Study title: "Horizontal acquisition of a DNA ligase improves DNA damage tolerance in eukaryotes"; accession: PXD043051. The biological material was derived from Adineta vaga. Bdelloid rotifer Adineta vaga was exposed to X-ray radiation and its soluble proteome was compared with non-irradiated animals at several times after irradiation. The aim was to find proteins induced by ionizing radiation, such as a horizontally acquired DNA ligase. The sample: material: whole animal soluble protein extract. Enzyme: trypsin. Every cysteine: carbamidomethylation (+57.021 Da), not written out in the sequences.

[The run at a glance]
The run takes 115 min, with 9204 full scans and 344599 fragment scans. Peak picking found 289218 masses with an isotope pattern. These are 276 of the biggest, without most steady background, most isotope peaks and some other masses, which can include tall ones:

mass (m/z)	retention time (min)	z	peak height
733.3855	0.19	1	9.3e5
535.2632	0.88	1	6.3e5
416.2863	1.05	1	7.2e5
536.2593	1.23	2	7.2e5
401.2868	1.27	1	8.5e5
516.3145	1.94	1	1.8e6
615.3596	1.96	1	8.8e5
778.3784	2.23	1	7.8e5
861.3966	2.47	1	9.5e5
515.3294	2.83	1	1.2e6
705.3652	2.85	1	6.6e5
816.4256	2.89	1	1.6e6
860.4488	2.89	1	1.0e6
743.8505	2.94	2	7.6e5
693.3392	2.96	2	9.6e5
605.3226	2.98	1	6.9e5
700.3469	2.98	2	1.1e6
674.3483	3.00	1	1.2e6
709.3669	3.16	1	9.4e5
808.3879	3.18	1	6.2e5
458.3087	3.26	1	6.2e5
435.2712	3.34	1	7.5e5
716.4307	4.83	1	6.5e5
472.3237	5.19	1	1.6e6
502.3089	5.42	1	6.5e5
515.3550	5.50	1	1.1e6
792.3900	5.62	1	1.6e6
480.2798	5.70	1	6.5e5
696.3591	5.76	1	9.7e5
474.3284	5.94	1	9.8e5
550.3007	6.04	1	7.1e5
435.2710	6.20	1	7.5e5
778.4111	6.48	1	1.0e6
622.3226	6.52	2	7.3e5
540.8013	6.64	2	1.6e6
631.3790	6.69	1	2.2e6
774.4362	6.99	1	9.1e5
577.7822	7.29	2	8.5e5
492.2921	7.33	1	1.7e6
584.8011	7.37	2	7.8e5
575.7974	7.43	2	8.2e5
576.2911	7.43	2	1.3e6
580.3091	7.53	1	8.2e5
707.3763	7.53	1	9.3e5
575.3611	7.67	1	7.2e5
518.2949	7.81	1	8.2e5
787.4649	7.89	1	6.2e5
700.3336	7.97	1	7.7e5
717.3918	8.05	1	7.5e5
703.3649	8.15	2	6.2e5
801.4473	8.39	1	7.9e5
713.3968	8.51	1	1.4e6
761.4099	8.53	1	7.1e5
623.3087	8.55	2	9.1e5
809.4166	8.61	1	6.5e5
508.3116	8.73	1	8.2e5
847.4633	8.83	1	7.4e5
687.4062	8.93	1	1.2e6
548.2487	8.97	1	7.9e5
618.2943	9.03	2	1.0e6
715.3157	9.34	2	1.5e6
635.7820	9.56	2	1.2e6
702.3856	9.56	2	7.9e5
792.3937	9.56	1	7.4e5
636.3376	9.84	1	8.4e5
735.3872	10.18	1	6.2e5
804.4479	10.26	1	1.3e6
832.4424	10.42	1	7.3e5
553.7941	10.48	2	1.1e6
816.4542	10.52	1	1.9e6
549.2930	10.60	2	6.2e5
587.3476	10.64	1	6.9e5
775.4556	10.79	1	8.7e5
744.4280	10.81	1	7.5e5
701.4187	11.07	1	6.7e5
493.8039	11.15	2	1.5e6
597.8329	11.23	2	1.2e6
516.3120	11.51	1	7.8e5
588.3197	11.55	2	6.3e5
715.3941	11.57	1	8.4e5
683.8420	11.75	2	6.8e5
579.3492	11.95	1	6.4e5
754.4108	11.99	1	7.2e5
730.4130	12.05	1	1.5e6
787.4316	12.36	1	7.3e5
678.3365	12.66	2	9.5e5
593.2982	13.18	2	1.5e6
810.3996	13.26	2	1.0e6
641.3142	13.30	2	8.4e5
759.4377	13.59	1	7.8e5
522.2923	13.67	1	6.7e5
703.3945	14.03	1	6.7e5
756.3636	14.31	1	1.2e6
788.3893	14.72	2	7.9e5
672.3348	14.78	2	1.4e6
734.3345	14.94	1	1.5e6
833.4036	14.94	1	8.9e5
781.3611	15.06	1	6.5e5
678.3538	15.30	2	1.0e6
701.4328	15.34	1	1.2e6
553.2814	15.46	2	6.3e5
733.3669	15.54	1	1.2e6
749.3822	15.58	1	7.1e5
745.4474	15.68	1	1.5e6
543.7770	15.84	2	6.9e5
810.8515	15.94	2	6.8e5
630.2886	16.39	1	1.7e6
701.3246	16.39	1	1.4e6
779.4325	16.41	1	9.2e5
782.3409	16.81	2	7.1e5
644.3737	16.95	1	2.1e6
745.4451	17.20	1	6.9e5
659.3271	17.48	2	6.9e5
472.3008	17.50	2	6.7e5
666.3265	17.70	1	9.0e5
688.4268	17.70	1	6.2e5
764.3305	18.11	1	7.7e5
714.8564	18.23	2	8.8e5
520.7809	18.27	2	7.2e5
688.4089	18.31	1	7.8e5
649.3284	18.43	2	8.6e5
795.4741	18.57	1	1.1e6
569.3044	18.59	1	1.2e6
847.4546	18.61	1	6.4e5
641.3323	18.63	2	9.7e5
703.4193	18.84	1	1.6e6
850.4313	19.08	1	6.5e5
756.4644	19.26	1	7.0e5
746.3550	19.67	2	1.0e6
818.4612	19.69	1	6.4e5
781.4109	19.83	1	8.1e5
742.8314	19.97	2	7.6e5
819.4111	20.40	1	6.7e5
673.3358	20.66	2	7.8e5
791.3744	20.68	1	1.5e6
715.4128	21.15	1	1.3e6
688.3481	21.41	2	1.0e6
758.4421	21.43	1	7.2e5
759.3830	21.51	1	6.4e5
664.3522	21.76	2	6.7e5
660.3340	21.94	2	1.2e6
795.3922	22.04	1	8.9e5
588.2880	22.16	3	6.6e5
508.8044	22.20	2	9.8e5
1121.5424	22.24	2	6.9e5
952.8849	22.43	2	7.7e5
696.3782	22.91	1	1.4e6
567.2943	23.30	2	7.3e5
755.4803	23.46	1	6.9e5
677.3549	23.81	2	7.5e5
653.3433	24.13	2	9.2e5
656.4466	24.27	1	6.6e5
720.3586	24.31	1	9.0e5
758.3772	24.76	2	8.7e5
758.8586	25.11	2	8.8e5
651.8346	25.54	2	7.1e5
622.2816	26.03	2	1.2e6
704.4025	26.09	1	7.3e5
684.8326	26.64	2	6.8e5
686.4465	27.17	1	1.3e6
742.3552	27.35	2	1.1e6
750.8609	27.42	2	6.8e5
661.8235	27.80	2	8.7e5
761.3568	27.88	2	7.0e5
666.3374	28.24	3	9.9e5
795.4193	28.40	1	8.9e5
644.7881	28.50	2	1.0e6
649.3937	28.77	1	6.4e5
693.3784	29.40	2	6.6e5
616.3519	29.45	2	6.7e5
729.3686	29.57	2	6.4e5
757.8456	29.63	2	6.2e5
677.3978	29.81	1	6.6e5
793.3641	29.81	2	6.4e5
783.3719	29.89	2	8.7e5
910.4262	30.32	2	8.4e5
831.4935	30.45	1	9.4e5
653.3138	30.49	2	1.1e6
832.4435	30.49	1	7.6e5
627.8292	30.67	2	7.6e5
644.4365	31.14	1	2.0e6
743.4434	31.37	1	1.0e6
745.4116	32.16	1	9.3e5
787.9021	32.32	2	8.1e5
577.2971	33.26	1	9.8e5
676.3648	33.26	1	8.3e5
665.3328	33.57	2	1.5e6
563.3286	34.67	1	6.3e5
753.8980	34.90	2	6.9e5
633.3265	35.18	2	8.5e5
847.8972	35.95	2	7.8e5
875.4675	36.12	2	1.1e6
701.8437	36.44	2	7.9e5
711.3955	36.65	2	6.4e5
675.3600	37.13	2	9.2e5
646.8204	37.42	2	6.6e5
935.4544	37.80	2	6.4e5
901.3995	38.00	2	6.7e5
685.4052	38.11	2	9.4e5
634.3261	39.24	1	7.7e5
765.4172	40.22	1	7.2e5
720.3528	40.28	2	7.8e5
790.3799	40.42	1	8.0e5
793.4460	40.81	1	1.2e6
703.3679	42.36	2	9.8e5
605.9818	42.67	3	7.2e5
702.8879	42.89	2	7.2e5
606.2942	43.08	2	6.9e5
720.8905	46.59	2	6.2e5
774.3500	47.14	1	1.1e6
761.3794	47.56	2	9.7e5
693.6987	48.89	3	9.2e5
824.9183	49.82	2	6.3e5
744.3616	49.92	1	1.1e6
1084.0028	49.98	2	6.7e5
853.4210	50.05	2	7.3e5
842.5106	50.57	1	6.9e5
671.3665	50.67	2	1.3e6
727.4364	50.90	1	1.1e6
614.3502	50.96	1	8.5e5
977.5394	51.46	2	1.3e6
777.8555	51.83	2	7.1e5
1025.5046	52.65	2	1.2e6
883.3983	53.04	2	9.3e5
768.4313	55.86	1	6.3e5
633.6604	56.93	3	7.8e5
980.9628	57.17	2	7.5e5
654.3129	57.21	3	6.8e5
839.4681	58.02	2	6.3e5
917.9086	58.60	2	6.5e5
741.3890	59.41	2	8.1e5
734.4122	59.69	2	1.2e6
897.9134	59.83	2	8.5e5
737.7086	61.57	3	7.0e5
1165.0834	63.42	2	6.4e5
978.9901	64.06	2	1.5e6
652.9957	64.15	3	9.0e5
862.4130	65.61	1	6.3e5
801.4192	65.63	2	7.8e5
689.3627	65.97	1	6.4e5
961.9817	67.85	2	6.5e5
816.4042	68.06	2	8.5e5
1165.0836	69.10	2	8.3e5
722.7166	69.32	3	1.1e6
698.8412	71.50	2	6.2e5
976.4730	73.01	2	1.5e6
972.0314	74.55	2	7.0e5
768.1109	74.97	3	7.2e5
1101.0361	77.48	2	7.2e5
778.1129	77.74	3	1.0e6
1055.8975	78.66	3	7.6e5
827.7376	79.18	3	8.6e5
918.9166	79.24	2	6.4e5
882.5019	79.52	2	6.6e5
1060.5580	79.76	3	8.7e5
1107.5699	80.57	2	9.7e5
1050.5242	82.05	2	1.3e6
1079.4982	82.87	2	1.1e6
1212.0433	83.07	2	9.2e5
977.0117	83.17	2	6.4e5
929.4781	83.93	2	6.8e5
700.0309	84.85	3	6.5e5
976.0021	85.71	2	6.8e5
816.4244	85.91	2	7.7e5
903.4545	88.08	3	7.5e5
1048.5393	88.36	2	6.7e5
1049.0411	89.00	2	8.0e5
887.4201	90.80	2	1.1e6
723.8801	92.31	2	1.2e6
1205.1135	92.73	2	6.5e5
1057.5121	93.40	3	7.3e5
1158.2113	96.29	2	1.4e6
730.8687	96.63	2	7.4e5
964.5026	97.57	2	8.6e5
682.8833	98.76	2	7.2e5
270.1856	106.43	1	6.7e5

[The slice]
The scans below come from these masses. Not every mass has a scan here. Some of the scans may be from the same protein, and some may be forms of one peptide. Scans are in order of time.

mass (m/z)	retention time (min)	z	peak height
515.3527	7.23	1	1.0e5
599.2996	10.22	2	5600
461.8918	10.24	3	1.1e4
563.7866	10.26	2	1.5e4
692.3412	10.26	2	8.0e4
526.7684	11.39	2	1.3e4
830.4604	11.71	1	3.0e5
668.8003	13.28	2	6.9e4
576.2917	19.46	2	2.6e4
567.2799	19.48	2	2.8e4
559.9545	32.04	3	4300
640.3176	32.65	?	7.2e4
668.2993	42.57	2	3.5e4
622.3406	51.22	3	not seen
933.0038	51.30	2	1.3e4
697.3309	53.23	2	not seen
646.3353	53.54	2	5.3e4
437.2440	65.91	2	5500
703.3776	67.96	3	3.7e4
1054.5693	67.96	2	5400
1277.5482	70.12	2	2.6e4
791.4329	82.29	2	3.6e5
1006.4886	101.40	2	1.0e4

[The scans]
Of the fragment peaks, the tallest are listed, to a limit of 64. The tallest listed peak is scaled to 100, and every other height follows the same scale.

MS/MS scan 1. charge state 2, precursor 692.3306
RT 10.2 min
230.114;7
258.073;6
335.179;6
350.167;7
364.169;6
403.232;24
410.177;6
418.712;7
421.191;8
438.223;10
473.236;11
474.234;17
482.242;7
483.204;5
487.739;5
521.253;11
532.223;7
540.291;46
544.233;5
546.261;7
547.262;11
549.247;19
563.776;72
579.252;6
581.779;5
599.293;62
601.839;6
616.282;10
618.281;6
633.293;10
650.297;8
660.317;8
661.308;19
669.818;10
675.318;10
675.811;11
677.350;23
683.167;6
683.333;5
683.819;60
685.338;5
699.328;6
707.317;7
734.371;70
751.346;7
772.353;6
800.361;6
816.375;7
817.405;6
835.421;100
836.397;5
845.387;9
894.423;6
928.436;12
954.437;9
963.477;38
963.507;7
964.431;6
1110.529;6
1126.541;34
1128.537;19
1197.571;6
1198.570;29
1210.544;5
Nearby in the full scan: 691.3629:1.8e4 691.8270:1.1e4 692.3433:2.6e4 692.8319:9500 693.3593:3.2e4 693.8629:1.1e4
Assignments:
y3: 403.232
y4: 540.291
y5: 677.350
y6: 734.371
y7: 835.421
y8: 963.477
y8(2+): 482.242
y9: 1126.541
y9(2+): 563.776
y10: 1197.571
y10(2+): 599.293
b3: 421.191
b4: 549.247
b5: 650.297
b6: 707.317
y5-NH3: 660.317
y7-H2O: 817.405
y8-H2O(2+): 473.236
b4-NH3: 532.223
a4: 521.253
parent-H2O(2+): 683.333
parent-NH3(2+): 683.819
int QT: 230.114
Match: WAYQTGHHVER, very high
Protein: Isoleucine--tRNA ligase, cytoplasmic (EDS130_LOCUS36603, A0A815LMD6, Adineta ricciae)

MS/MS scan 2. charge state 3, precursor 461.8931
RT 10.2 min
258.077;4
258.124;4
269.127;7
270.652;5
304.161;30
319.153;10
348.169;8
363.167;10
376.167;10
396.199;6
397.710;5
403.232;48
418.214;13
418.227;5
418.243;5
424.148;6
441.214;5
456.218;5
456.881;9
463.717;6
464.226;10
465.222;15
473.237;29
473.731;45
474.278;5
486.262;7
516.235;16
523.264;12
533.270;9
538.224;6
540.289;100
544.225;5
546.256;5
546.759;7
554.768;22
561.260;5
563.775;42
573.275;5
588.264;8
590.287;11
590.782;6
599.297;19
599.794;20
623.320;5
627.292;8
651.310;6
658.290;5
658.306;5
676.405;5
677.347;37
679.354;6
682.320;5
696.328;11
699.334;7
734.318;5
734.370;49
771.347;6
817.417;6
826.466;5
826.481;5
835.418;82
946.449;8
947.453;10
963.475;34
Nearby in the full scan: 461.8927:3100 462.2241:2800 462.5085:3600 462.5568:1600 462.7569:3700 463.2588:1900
Same neutral mass as scan 1, in a different charge state and at about the same time. The peaks in common include scan 1's y3, y4, y5, y6, y7, y8, y9(2+) and y10(2+).
Assignments:
y2: 304.161
y3: 403.232
y4: 540.289
y4(2+): 270.652
y5: 677.347
y6: 734.370
y7: 835.418
y7(2+): 418.214
y8: 963.475
y9(2+): 563.775
y10(2+): 599.297
b2: 258.124
y4-NH3: 523.264
y7-H2O: 817.417
y8-NH3: 946.449
y8-H2O(2+): 473.237
y8-NH3(2+): 473.731
y9-H2O(2+): 554.768
y10-H2O(2+): 590.287
y10-NH3(2+): 590.782
parent-NH3(3+): 456.218
int AYQ: 363.167
y10(2+) 13C: 599.794
Match: WAYQTGHHVER, very high
Protein: Isoleucine--tRNA ligase, cytoplasmic (EDS130_LOCUS36603, A0A815LMD6, Adineta ricciae)

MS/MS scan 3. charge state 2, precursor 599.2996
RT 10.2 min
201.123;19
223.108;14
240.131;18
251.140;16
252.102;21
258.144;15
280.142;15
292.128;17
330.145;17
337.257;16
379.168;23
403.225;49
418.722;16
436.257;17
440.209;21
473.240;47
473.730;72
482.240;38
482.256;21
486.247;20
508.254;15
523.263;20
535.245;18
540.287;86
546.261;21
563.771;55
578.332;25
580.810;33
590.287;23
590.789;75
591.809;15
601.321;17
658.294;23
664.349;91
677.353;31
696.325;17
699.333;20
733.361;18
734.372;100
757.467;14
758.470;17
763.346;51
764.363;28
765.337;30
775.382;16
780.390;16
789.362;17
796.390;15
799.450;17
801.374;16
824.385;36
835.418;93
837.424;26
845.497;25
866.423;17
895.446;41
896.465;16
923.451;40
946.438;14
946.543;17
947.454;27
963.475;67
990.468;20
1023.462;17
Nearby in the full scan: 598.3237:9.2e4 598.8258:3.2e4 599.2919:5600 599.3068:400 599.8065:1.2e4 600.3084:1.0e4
Relative to scan 1, this peptide measures about 186.06 Da lighter. Shared peaks include that scan's y3, y4, y5, y6, y7, y8, y8(2+) and y9(2+).
Assignments:
y3: 403.225
y4: 540.287
y5: 677.353
y6: 734.372
y7: 835.418
y8: 963.475
y8(2+): 482.240
y9(2+): 563.771
b6: 658.294
b9: 1023.462
y4-NH3: 523.263
y8-NH3: 946.438
y8-H2O(2+): 473.240
y8-NH3(2+): 473.730
parent-H2O(2+): 590.287
int YQ: 292.128
Match: AYQTGHHVER, high
Protein: Isoleucine--tRNA ligase, cytoplasmic (EDS130_LOCUS36603, A0A815LMD6, Adineta ricciae)

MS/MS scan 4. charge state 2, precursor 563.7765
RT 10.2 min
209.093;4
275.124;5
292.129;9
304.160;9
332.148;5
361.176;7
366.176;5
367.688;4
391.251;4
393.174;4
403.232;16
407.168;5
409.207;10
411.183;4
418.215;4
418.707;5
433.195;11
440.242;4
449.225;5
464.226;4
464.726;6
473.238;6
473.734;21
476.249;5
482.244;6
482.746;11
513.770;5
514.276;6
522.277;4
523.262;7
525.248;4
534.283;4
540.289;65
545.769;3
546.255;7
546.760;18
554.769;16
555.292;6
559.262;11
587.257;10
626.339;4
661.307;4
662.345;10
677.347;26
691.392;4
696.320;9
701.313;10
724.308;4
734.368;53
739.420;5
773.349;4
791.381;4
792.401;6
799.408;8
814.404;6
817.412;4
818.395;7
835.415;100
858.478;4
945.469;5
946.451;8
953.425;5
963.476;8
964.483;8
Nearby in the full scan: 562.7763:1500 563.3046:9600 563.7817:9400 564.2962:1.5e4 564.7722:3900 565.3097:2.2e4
Compared with scan 3, the neutral mass is about 71.05 Da lighter. Shared peaks include that scan's y3, y4, y5, y6, y7, y8 and y8(2+). Moved by the same mass: that scan's b6 to 587.257 (b5 here).
Assignments:
y2: 304.160
y3: 403.232
y4: 540.289
y5: 677.347
y6: 734.368
y6(2+): 367.688
y7: 835.415
y7(2+): 418.215
y8: 963.476
y8(2+): 482.244
b2: 292.129
b3: 393.174
b5: 587.257
b6: 724.308
y4-H2O: 522.277
y4-NH3: 523.262
y7-H2O: 817.412
y7-NH3: 818.395
y7-H2O(2+): 409.207
y8-H2O: 945.469
y8-NH3: 946.451
y8-H2O(2+): 473.238
y8-NH3(2+): 473.734
a5: 559.262
a6: 696.320
parent-H2O(2+): 554.769
int HH: 275.124
int GHH: 332.148
int HVE: 366.176
int TGHH: 433.195
y8 13C: 964.483
Match: YQTGHHVER, very high
Protein: Isoleucine--tRNA ligase, cytoplasmic (EDS130_LOCUS36603, A0A815LMD6, Adineta ricciae)

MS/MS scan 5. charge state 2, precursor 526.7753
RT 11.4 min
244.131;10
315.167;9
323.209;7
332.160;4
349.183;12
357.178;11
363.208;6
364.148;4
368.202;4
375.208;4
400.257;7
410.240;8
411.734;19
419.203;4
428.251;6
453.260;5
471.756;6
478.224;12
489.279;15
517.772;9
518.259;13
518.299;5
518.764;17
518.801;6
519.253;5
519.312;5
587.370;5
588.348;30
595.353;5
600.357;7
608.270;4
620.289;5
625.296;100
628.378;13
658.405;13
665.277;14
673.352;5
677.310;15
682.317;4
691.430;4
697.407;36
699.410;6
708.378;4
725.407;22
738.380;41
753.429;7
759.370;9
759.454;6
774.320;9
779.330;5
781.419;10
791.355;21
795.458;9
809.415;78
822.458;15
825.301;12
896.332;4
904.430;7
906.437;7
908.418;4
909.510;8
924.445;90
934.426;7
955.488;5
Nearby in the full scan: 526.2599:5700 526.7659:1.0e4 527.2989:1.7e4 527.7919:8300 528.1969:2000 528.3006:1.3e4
Assignments:
y3: 349.183
y4: 478.224
y5: 625.296
y6: 738.380
y7: 809.415
y8: 924.445
b2: 244.131
b3: 315.167
b4: 428.251
y3-NH3: 332.160
y5-NH3: 608.270
y8-H2O: 906.437
b4-H2O: 410.240
a4: 400.257
parent-H2O(2+): 517.772
parent-NH3(2+): 518.259
int FES: 364.148
Match: KDAIFESSR, very high
Protein: Serine/threonine-protein phosphatase 2A 55 kDa regulatory subunit B (IZO911_LOCUS18781, A0A814LYB3, Adineta steineri)

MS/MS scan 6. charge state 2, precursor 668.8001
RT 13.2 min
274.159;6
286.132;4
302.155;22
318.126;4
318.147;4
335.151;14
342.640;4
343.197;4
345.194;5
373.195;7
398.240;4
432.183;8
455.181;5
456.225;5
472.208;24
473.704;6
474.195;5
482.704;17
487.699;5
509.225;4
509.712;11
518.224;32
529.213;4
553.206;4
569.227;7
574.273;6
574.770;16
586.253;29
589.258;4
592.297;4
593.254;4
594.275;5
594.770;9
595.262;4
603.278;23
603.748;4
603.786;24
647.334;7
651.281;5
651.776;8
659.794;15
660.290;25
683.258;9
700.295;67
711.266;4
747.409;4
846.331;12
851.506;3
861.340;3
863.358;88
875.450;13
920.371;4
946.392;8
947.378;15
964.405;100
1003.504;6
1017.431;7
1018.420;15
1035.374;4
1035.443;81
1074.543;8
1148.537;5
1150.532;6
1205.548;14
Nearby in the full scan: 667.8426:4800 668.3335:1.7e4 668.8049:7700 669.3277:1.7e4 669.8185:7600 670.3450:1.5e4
Assignments:
y2: 335.151
y3: 472.208
y4: 586.253
y5: 700.295
y6: 863.358
y6(2+): 432.183
y7: 964.405
y7(2+): 482.704
y8: 1035.443
y8(2+): 518.224
y9: 1148.537
y9(2+): 574.770
y10: 1205.548
y10(2+): 603.278
b3: 302.155
b4: 373.195
y2-NH3: 318.126
y3-NH3: 455.181
y4-NH3: 569.227
y6-NH3: 846.331
y7-H2O: 946.392
y7-NH3: 947.378
y7-H2O(2+): 473.704
y7-NH3(2+): 474.195
y8-H2O: 1017.431
y8-NH3: 1018.420
y8-H2O(2+): 509.225
y8-NH3(2+): 509.712
y10-H2O(2+): 594.275
y10-NH3(2+): 594.770
b5-H2O: 456.225
a3: 274.159
a4: 345.194
parent-H2O(2+): 659.794
parent-NH3(2+): 660.290
int GIAT: 343.197
int YNNH: 529.213
Match: MGIATYNNHCR, very high
Protein: Isoleucine--tRNA ligase, cytoplasmic (EDS130_LOCUS36603, A0A815LMD6, Adineta ricciae)

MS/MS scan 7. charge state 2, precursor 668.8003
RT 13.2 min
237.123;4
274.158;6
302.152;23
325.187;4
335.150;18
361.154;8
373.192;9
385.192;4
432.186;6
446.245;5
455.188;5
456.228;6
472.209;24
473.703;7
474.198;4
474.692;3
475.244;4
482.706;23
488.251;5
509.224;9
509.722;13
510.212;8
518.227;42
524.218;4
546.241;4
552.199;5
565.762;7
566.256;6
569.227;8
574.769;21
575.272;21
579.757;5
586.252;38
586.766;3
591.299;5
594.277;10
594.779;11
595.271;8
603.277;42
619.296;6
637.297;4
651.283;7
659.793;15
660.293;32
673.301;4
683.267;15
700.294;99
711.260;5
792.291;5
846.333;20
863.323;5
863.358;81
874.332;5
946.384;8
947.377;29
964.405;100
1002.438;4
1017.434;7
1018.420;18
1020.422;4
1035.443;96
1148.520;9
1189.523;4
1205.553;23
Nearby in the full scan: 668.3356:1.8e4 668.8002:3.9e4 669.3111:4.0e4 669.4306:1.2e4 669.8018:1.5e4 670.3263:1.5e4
Same precursor as scan 6 and at about the same time. The peaks in common include scan 6's y7, y7(2+), y8, y8(2+), y9, y9(2+), y10 and y10(2+).
Assignments:
y2: 335.150
y3: 472.209
y4: 586.252
y5: 700.294
y6: 863.358
y6(2+): 432.186
y7: 964.405
y7(2+): 482.706
y8: 1035.443
y8(2+): 518.227
y9: 1148.520
y9(2+): 574.769
y10: 1205.553
y10(2+): 603.277
b3: 302.152
b4: 373.192
b6: 637.297
b9: 1002.438
y3-NH3: 455.188
y4-NH3: 569.227
y5-NH3: 683.267
y6-NH3: 846.333
y7-H2O: 946.384
y7-NH3: 947.377
y7-H2O(2+): 473.703
y7-NH3(2+): 474.198
y8-H2O: 1017.434
y8-NH3: 1018.420
y8-H2O(2+): 509.224
y9-H2O(2+): 565.762
y9-NH3(2+): 566.256
y10-H2O(2+): 594.277
b5-H2O: 456.228
b6-H2O: 619.296
a3: 274.158
parent-H2O(2+): 659.793
parent-NH3(2+): 660.293
y9(2+) 13C: 575.272
y10-H2O(2+) 13C: 594.779
Match: MGIATYNNHCR, very high
Protein: Isoleucine--tRNA ligase, cytoplasmic (EDS130_LOCUS36603, A0A815LMD6, Adineta ricciae)

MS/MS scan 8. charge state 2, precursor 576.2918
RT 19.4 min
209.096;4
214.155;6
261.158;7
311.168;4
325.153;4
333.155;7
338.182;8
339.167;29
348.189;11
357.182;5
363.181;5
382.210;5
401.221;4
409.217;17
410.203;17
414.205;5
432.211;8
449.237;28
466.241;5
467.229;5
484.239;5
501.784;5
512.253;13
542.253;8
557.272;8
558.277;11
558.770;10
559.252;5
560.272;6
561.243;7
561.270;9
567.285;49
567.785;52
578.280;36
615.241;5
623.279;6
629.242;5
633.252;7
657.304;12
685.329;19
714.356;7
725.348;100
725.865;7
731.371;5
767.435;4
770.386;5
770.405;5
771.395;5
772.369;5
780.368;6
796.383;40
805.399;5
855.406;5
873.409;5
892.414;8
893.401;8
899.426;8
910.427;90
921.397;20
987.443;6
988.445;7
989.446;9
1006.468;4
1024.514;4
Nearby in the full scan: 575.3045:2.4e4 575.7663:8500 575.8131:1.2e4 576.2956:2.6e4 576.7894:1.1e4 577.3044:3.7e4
Assignments:
y2: 261.158
y3: 348.189
y4: 449.237
y5: 578.280
y6: 725.348
y6(2+): 363.181
y7: 796.383
y8: 910.427
y9(2+): 512.253
y4-NH3: 432.211
y5-H2O: 560.272
y8-H2O: 892.414
y8-NH3: 893.401
b3-H2O: 338.182
b3-NH3: 339.167
b4-H2O: 409.217
b4-NH3: 410.203
b5-NH3: 557.272
b6-H2O: 685.329
b8-H2O: 873.409
b9-H2O: 987.443
b9-NH3: 988.445
a2: 214.155
parent-H2O(2+): 567.285
parent-NH3(2+): 567.785
int NAF: 333.155
b9-NH3 13C: 989.446
Match: QINAFETSNK, very high
Protein: Isoleucine--tRNA ligase, cytoplasmic (EDS130_LOCUS36603, A0A815LMD6, Adineta ricciae)

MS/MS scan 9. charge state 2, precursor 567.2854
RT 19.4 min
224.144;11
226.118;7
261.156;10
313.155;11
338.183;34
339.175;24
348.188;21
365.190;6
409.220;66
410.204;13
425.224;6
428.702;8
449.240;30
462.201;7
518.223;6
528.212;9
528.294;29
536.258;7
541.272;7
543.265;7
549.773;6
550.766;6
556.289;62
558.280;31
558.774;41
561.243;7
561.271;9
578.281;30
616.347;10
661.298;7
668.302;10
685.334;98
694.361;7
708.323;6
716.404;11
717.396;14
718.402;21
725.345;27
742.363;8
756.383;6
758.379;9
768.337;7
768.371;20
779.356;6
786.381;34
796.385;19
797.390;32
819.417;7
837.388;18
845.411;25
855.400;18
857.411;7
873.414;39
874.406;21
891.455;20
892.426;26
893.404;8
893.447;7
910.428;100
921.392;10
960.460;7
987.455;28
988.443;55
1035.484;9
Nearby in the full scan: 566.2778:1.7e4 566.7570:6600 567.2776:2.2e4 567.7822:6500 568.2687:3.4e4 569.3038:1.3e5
Assignments: no assignments
Match: no peptide assigned

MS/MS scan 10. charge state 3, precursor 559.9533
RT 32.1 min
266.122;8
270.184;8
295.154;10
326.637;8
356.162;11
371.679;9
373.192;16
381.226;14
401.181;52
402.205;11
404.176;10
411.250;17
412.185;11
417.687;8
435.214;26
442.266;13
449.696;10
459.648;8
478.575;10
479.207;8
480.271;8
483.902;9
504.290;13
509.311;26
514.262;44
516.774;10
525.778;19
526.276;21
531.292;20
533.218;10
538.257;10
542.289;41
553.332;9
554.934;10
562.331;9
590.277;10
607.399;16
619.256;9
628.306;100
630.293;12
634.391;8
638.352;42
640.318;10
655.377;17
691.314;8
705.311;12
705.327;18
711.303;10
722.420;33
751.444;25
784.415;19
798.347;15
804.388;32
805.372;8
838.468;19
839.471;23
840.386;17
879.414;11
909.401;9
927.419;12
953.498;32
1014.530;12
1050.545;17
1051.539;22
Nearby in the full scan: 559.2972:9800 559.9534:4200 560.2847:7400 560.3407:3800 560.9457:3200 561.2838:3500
Assignments:
y4: 509.311
y5: 638.352
y6: 751.444
y7: 838.468
y8: 953.498
y9: 1050.545
y9(2+): 525.778
b3: 401.181
b4: 514.262
b5: 628.306
b7: 840.386
b8: 927.419
y9-H2O(2+): 516.774
b7-NH3(2+): 412.185
b8-H2O: 909.401
y9(2+) 13C: 526.276
Match: RDEINPDSLEFSKK, very high
Protein: Serine/threonine-protein phosphatase 2A 55 kDa regulatory subunit B (IZO911_LOCUS18781, A0A814LYB3, Adineta steineri)

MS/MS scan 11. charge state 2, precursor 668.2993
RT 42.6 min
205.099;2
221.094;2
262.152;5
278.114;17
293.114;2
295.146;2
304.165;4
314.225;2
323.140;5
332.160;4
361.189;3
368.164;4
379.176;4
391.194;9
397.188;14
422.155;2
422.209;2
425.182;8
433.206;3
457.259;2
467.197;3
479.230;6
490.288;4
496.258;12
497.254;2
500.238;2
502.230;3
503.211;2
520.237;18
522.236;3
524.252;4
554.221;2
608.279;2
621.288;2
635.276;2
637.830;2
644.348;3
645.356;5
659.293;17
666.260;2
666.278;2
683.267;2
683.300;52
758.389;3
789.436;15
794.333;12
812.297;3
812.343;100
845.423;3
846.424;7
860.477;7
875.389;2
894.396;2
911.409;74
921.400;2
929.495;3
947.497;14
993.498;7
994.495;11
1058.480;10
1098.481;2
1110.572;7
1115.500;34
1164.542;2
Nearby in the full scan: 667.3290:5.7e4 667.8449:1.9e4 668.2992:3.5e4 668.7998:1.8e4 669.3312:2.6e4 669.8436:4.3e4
Assignments:
y2: 262.152
y3: 391.194
y4: 520.237
y5: 683.300
y6: 812.343
y7: 911.409
y8: 1058.480
y9: 1115.500
b2: 221.094
b3: 278.114
b4: 425.182
b5: 524.252
y4-H2O: 502.230
y4-NH3: 503.211
y5-NH3: 666.278
y6-H2O: 794.333
y9-NH3: 1098.481
a4: 397.188
a5: 496.258
parent-H2O(2+): 659.293
int GF: 205.099
int EY: 293.114
int GFV: 304.165
int YGF: 368.164
int EYE: 422.155
int GFVE: 433.206
Match: GYGFVEYEESR, very high
Protein: RRM domain-containing protein (EDS130_LOCUS13270, A0A813SGT6, Adineta ricciae)

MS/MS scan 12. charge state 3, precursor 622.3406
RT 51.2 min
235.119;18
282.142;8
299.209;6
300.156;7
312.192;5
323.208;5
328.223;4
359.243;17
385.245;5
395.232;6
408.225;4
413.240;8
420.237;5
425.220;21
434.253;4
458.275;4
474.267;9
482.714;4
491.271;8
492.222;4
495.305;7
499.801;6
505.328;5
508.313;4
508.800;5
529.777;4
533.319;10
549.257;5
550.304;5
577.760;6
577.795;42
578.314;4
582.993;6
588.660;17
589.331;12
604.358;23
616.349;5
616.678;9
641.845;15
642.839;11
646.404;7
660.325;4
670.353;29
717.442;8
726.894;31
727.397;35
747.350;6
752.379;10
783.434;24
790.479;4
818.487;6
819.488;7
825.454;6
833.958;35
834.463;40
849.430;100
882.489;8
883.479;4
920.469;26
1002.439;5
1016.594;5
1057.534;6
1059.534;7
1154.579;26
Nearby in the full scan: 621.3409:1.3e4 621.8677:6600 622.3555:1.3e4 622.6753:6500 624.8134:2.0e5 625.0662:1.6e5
Assignments: no assignments
Match: no reliable match

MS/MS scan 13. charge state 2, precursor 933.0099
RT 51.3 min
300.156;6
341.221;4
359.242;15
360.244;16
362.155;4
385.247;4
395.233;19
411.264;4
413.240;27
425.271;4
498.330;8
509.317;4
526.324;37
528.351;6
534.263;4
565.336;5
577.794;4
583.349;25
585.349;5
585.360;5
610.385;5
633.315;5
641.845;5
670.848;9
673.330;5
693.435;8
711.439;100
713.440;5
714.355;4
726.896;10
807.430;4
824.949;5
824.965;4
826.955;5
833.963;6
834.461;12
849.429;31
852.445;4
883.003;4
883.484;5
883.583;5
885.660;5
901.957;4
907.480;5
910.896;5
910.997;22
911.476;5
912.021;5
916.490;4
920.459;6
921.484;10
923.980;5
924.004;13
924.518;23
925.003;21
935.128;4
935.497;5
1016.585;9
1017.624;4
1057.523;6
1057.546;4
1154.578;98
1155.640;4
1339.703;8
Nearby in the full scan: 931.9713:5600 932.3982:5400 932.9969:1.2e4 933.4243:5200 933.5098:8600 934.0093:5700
Assignments: no assignments
Match: not identified

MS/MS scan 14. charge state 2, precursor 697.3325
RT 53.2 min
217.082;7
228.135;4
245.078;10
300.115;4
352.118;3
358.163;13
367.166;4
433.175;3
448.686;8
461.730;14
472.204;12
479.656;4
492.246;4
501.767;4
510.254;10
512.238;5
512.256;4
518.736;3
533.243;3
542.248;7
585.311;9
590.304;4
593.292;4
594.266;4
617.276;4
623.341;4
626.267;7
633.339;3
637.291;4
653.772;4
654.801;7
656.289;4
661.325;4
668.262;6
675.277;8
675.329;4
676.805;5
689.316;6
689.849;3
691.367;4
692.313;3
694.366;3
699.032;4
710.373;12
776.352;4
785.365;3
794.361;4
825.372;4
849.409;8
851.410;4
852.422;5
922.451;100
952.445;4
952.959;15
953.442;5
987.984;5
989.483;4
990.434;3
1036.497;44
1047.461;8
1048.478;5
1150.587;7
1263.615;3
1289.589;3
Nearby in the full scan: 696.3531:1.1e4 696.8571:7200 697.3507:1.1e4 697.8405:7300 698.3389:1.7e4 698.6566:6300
Assignments:
y4: 510.254
y5: 623.341
y6: 710.373
y8: 922.451
y8(2+): 461.730
y9: 1036.497
b2: 245.078
b3: 358.163
b4: 472.204
y4-H2O: 492.246
a2: 217.082
int IN: 228.135
int PDSLE: 542.248
int PDSLEF: 689.316
Match: DEINPDSLEFSK, very high
Protein: Serine/threonine-protein phosphatase 2A 55 kDa regulatory subunit B (IZO911_LOCUS18781, A0A814LYB3, Adineta steineri)

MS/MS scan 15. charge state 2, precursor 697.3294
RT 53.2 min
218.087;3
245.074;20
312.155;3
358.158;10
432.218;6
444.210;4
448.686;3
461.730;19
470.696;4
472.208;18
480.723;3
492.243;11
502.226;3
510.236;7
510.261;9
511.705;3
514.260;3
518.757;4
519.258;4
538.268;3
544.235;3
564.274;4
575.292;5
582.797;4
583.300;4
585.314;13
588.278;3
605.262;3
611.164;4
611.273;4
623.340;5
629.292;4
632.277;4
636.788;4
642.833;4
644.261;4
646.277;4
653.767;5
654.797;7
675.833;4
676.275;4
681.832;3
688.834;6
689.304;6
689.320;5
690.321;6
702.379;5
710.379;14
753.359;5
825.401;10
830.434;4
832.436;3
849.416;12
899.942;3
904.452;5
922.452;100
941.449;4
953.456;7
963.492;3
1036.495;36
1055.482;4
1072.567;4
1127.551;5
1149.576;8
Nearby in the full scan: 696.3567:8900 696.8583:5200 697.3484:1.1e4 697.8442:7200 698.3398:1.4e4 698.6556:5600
Same precursor as scan 14 and at about the same time. Recurring here: scan 14's b3, b4, y4, y5, y6, y8, y8(2+) and y9.
Assignments:
y4: 510.261
y5: 623.340
y6: 710.379
y7: 825.401
y8: 922.452
y8(2+): 461.730
y9: 1036.495
y9(2+): 518.757
y10: 1149.576
y10(2+): 575.292
b2: 245.074
b3: 358.158
b4: 472.208
y4-H2O: 492.243
y8-H2O: 904.452
y9-NH3(2+): 510.236
a4: 444.210
int PDSLEF: 689.320
y9(2+) 13C: 519.258
Match: DEINPDSLEFSK, very high
Protein: Serine/threonine-protein phosphatase 2A 55 kDa regulatory subunit B (IZO911_LOCUS18781, A0A814LYB3, Adineta steineri)

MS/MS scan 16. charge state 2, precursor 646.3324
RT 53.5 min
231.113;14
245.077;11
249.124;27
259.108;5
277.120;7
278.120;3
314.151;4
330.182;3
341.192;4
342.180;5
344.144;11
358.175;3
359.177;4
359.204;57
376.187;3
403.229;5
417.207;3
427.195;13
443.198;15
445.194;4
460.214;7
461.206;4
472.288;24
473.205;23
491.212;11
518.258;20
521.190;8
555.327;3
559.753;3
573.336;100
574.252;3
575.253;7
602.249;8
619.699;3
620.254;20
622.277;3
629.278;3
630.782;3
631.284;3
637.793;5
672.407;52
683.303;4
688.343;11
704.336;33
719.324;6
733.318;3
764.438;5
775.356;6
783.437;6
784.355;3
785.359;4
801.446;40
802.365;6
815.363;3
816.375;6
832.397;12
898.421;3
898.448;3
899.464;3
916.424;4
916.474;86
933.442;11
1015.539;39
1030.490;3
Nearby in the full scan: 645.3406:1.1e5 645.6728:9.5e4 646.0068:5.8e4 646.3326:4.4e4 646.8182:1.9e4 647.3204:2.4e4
Assignments:
y3: 359.204
y4: 472.288
y5: 573.336
y7: 801.446
y8: 916.474
y9: 1015.539
b2: 277.120
b3: 376.187
b4: 491.212
b6: 719.324
y3-H2O: 341.192
y3-NH3: 342.180
y5-H2O: 555.327
y7-H2O: 783.437
b2-H2O: 259.108
b3-H2O: 358.175
b4-H2O: 473.205
b7-H2O: 802.365
a2: 249.124
int DDI: 344.144
int DDIT: 445.194
Match: EFVDDITIPSR, very high
Protein: a variant or close relative of Isoleucine--tRNA ligase, cytoplasmic (EDS130_LOCUS36603, A0A815LMD6, Adineta ricciae)

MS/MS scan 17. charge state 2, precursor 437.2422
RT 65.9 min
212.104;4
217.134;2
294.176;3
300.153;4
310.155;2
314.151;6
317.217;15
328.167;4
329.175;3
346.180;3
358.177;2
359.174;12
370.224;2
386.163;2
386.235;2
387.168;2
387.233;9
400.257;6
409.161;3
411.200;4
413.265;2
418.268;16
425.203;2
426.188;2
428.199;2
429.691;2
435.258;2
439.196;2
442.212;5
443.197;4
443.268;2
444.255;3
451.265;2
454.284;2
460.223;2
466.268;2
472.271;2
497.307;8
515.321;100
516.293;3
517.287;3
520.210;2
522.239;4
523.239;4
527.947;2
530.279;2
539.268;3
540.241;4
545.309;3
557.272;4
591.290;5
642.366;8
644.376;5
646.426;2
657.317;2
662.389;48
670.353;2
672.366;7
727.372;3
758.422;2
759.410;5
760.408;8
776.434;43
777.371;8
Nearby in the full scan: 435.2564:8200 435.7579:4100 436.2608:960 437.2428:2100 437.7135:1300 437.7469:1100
Assignments:
y3: 317.217
y4: 418.268
y5: 515.321
y6: 662.389
y7: 776.434
b2: 212.104
b3: 359.174
b5: 557.272
b6: 670.353
b7: 727.372
y4-H2O: 400.257
y5-H2O: 497.307
y6-H2O: 644.376
y7-H2O: 758.422
y7-NH3: 759.410
b4-NH3: 439.196
b5-H2O: 539.268
b5-NH3: 540.241
a6: 642.366
int NFPT: 460.223
Match: PNFPTLGK, very high
Protein: a variant or close relative of Isoleucine--tRNA ligase, cytoplasmic (EDS130_LOCUS36603, A0A815LMD6, Adineta ricciae)

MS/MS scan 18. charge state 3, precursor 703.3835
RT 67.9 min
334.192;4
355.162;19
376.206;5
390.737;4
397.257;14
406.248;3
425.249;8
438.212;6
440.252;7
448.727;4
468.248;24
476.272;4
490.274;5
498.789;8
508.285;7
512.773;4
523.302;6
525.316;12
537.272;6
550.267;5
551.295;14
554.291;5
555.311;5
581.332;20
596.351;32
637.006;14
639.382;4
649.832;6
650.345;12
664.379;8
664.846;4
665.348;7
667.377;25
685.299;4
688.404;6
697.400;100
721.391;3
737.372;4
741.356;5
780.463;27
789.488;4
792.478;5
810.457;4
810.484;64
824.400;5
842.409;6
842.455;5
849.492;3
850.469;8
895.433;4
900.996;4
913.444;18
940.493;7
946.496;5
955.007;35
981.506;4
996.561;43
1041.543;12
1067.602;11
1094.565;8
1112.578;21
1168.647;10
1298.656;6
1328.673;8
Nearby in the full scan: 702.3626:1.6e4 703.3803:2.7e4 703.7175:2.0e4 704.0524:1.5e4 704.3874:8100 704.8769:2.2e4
Assignments:
y3: 397.257
y4: 525.316
y5: 596.351
y6: 697.400
y7: 810.484
y8: 996.561
y8(2+): 498.789
y9: 1067.602
y10: 1168.647
y11: 1328.673
y11(2+): 664.846
y12(2+): 721.391
y16(2+): 955.007
y16(3+): 637.006
b5: 554.291
b6: 667.377
b6(2+): 334.192
b7: 780.463
b7(2+): 390.737
b8: 940.493
b9: 1041.543
b10: 1112.578
b11: 1298.656
b11(2+): 649.832
b17(2+): 981.506
y4-NH3: 508.285
y7-H2O: 792.478
y8-NH3(2+): 490.274
y16-NH3(2+): 946.496
b5-NH3: 537.272
b6-NH3: 650.345
b10-H2O: 1094.565
a6: 639.382
int PEQ: 355.162
int TAQH: 438.212
int PEQI: 468.248
int PEQII: 581.332
int PEQIIC: 741.356
Match: AKPEQIICTAWLTAQHLK, very high
Protein: 4-nitrophenylphosphatase (EDS130_LOCUS22268, A0A814RKH7, Adineta ricciae)

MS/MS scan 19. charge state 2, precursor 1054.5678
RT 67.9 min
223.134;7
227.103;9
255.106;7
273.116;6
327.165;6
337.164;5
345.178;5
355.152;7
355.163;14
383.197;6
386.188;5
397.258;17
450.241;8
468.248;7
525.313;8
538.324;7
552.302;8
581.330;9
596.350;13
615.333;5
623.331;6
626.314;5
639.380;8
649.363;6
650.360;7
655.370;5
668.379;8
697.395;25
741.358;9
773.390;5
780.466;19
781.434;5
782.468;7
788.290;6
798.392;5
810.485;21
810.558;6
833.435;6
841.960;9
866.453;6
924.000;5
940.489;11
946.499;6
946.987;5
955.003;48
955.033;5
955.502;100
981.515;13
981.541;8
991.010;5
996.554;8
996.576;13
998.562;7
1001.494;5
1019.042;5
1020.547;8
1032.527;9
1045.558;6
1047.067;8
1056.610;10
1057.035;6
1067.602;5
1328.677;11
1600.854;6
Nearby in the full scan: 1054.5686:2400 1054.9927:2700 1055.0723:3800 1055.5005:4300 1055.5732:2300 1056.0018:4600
Same neutral mass as scan 18, in a different charge state and at about the same time. The peaks in common include that scan's y4, y5, y6, y7, y8, y9, y11 and y16(2+).
Assignments:
y3: 397.258
y4: 525.313
y5: 596.350
y6: 697.395
y7: 810.485
y8: 996.554
y9: 1067.602
y11: 1328.677
y14(2+): 841.960
y16(2+): 955.003
y17(2+): 1019.042
b7: 780.466
b8: 940.489
b17(2+): 981.515
y14-NH3(2+): 833.435
y16-NH3(2+): 946.499
b6-H2O: 649.363
b6-NH3: 650.360
parent-H2O(2+): 1045.558
int AQH: 337.164
int PEQ: 355.163
int PEQI: 468.248
int PEQII: 581.330
int PEQIIC: 741.358
y16(2+) 13C: 955.502
Match: AKPEQIICTAWLTAQHLK, very high
Protein: 4-nitrophenylphosphatase (EDS130_LOCUS22268, A0A814RKH7, Adineta ricciae)

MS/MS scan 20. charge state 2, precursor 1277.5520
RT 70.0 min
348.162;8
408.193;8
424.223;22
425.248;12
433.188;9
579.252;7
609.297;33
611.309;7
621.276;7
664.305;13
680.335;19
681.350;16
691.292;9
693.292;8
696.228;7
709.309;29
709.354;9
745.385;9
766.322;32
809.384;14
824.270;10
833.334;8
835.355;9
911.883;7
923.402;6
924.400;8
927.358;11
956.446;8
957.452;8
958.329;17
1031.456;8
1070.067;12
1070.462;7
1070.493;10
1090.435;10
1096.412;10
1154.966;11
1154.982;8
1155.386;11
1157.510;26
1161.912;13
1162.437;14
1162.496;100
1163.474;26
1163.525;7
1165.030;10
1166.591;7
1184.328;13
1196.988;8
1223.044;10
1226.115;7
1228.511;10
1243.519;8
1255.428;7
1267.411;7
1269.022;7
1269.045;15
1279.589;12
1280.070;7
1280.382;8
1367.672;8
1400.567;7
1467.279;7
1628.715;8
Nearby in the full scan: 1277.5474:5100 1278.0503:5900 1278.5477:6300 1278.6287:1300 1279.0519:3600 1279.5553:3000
Assignments:
y3: 424.223
y5: 609.297
y6: 680.335
y7: 809.384
y8: 956.446
y9: 1070.493
y10: 1157.510
y12: 1367.672
y14: 1628.715
y16(2+): 923.402
y20(2+): 1162.496
b6: 709.309
b7: 766.322
b6-H2O: 691.292
parent-NH3(2+): 1269.045
y8 13C: 957.452
Match: VMPYSMGCCTPLSNFEAGQNYK, very high
Protein: Isoleucine--tRNA ligase, cytoplasmic (EDS130_LOCUS36603, A0A815LMD6, Adineta ricciae)

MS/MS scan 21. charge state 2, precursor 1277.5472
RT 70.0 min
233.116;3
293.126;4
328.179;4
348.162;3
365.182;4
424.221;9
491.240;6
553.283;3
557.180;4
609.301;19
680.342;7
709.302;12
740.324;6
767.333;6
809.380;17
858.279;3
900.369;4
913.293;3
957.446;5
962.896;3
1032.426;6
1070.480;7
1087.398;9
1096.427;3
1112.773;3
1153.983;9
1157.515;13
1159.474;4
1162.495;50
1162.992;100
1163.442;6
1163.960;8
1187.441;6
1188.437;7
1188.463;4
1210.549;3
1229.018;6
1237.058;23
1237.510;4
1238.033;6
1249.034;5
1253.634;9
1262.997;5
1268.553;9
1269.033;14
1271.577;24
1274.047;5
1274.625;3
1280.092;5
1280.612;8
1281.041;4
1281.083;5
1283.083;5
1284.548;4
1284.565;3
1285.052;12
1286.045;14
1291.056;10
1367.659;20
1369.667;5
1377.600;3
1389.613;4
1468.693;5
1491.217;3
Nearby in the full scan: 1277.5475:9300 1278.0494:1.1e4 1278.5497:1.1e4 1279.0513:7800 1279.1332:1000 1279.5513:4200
The same precursor as scan 20 and at about the same time. The peaks in common include scan 20's y3, y5, y6, y7, y9, y10, y12 and y20(2+).
Assignments:
y3: 424.221
y5: 609.301
y6: 680.342
y7: 809.380
y9: 1070.480
y10: 1157.515
y12: 1367.659
y13: 1468.693
y18(2+): 1032.426
y20(2+): 1162.495
b4: 491.240
b6: 709.302
b10: 1187.441
y20-NH3(2+): 1153.983
parent-H2O(2+): 1268.553
parent-NH3(2+): 1269.033
y20(2+) 13C: 1162.992
b10 13C: 1188.437
Match: VMPYSMGCCTPLSNFEAGQNYK, very high
Protein: Isoleucine--tRNA ligase, cytoplasmic (EDS130_LOCUS36603, A0A815LMD6, Adineta ricciae)

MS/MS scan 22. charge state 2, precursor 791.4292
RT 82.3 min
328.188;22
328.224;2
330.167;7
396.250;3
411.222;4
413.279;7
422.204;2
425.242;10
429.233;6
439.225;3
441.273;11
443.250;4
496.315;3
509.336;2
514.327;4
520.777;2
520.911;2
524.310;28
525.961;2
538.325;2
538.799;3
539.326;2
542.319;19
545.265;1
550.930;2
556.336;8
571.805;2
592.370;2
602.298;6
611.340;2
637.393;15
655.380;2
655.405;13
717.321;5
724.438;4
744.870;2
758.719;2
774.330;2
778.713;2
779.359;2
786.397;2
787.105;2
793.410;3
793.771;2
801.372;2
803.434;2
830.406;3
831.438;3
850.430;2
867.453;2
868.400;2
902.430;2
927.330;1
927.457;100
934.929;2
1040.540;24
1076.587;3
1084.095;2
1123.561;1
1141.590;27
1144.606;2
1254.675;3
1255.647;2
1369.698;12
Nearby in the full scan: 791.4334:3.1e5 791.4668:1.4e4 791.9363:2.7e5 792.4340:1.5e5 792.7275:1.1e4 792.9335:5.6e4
Assignments:
y3: 439.225
y4: 602.298
y5: 717.321
y6: 830.406
y7: 927.457
y8: 1040.540
y8(2+): 520.777
y9: 1141.590
y10: 1254.675
y11: 1369.698
b3: 328.188
b4: 441.273
b5: 542.319
b6: 655.405
y3-NH3: 422.204
b5-H2O: 524.310
b6-H2O: 637.393
a4: 413.279
a5: 514.327
int ITL: 328.224
int DIT: 330.167
int VDIT: 429.233
int DITL: 443.250
Match: IVDITLPLDYYTR, very high
Protein: RRM domain-containing protein (EDS130_LOCUS13270, A0A813SGT6, Adineta ricciae)

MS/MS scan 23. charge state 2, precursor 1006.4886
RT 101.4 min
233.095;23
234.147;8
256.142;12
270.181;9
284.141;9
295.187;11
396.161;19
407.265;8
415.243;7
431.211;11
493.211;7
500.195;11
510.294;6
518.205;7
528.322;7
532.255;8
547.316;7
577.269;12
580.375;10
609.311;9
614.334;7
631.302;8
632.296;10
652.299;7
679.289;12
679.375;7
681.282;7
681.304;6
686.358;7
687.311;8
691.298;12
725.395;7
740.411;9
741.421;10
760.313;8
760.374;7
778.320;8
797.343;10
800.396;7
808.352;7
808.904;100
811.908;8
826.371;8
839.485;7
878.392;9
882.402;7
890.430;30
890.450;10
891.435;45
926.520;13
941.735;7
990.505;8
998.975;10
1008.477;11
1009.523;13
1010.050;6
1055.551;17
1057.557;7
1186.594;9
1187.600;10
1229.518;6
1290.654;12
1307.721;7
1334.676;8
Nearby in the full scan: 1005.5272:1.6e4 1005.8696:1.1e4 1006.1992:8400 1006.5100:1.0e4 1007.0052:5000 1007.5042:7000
Assignments:
y3: 407.265
y5: 740.411
y6: 839.485
y7: 926.520
y8: 1055.551
y9: 1186.594
y11(2+): 760.374
y12(2+): 808.904
y13(2+): 890.430
b2: 233.095
b3: 396.161
b4: 493.211
b5: 679.289
y12-NH3(2+): 800.396
b6-H2O: 808.352
int PWFMES: 778.320
y9 13C: 1187.600
Match: TMYPWFMESVWFIFK, high
Protein: a variant or close relative of Isoleucine--tRNA ligase, cytoplasmic (EDS130_LOCUS36603, A0A815LMD6, Adineta ricciae)

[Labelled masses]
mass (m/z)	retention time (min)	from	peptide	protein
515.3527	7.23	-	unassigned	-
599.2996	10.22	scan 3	AYQTGHHVER	Isoleucine--tRNA ligase, cytoplasmic (A0A815LMD6)
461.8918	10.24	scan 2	WAYQTGHHVER	Isoleucine--tRNA ligase, cytoplasmic (A0A815LMD6)
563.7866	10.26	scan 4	YQTGHHVER	Isoleucine--tRNA ligase, cytoplasmic (A0A815LMD6)
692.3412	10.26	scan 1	WAYQTGHHVER	Isoleucine--tRNA ligase, cytoplasmic (A0A815LMD6)
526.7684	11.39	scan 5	KDAIFESSR	Serine/threonine-protein phosphatase 2A 55 kDa regulatory subunit B (A0A814LYB3)
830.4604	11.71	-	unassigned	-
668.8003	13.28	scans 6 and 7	MGIATYNNHCR	Isoleucine--tRNA ligase, cytoplasmic (A0A815LMD6)
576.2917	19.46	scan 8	QINAFETSNK	Isoleucine--tRNA ligase, cytoplasmic (A0A815LMD6)
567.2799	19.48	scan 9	unassigned	-
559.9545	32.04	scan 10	RDEINPDSLEFSKK	Serine/threonine-protein phosphatase 2A 55 kDa regulatory subunit B (A0A814LYB3)
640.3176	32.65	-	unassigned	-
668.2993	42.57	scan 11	GYGFVEYEESR	RRM domain-containing protein (A0A813SGT6)
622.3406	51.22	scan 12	unassigned	-
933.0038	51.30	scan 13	unassigned	-
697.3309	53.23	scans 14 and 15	DEINPDSLEFSK	Serine/threonine-protein phosphatase 2A 55 kDa regulatory subunit B (A0A814LYB3)
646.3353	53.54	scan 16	EFVDDITIPSR	a variant or close relative of Isoleucine--tRNA ligase, cytoplasmic (A0A815LMD6)
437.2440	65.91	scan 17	PNFPTLGK	a variant or close relative of Isoleucine--tRNA ligase, cytoplasmic (A0A815LMD6)
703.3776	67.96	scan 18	AKPEQIICTAWLTAQHLK	4-nitrophenylphosphatase (A0A814RKH7)
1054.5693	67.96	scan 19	AKPEQIICTAWLTAQHLK	4-nitrophenylphosphatase (A0A814RKH7)
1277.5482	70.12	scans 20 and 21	VMPYSMGCCTPLSNFEAGQNYK	Isoleucine--tRNA ligase, cytoplasmic (A0A815LMD6)
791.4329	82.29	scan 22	IVDITLPLDYYTR	RRM domain-containing protein (A0A813SGT6)
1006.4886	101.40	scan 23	TMYPWFMESVWFIFK	a variant or close relative of Isoleucine--tRNA ligase, cytoplasmic (A0A815LMD6)

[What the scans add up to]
- Scans 1, 2, 3, 4, 6, 7, 8, 16, 17, 20, 21 and 23: 9 peptides of Isoleucine--tRNA ligase, cytoplasmic (EDS130_LOCUS36603, A0A815LMD6, Adineta ricciae) or of its close relatives.
- Scans 5, 10, 14 and 15: 3 peptides of Serine/threonine-protein phosphatase 2A 55 kDa regulatory subunit B (IZO911_LOCUS18781, A0A814LYB3, Adineta steineri). These scans cover residues 375-383 and 407-420 of its 455 residues.
- Scans 11 and 22: 2 peptides of RRM domain-containing protein (EDS130_LOCUS13270, A0A813SGT6, Adineta ricciae). These scans cover residues 37-49 and 53-63 of its 196 residues.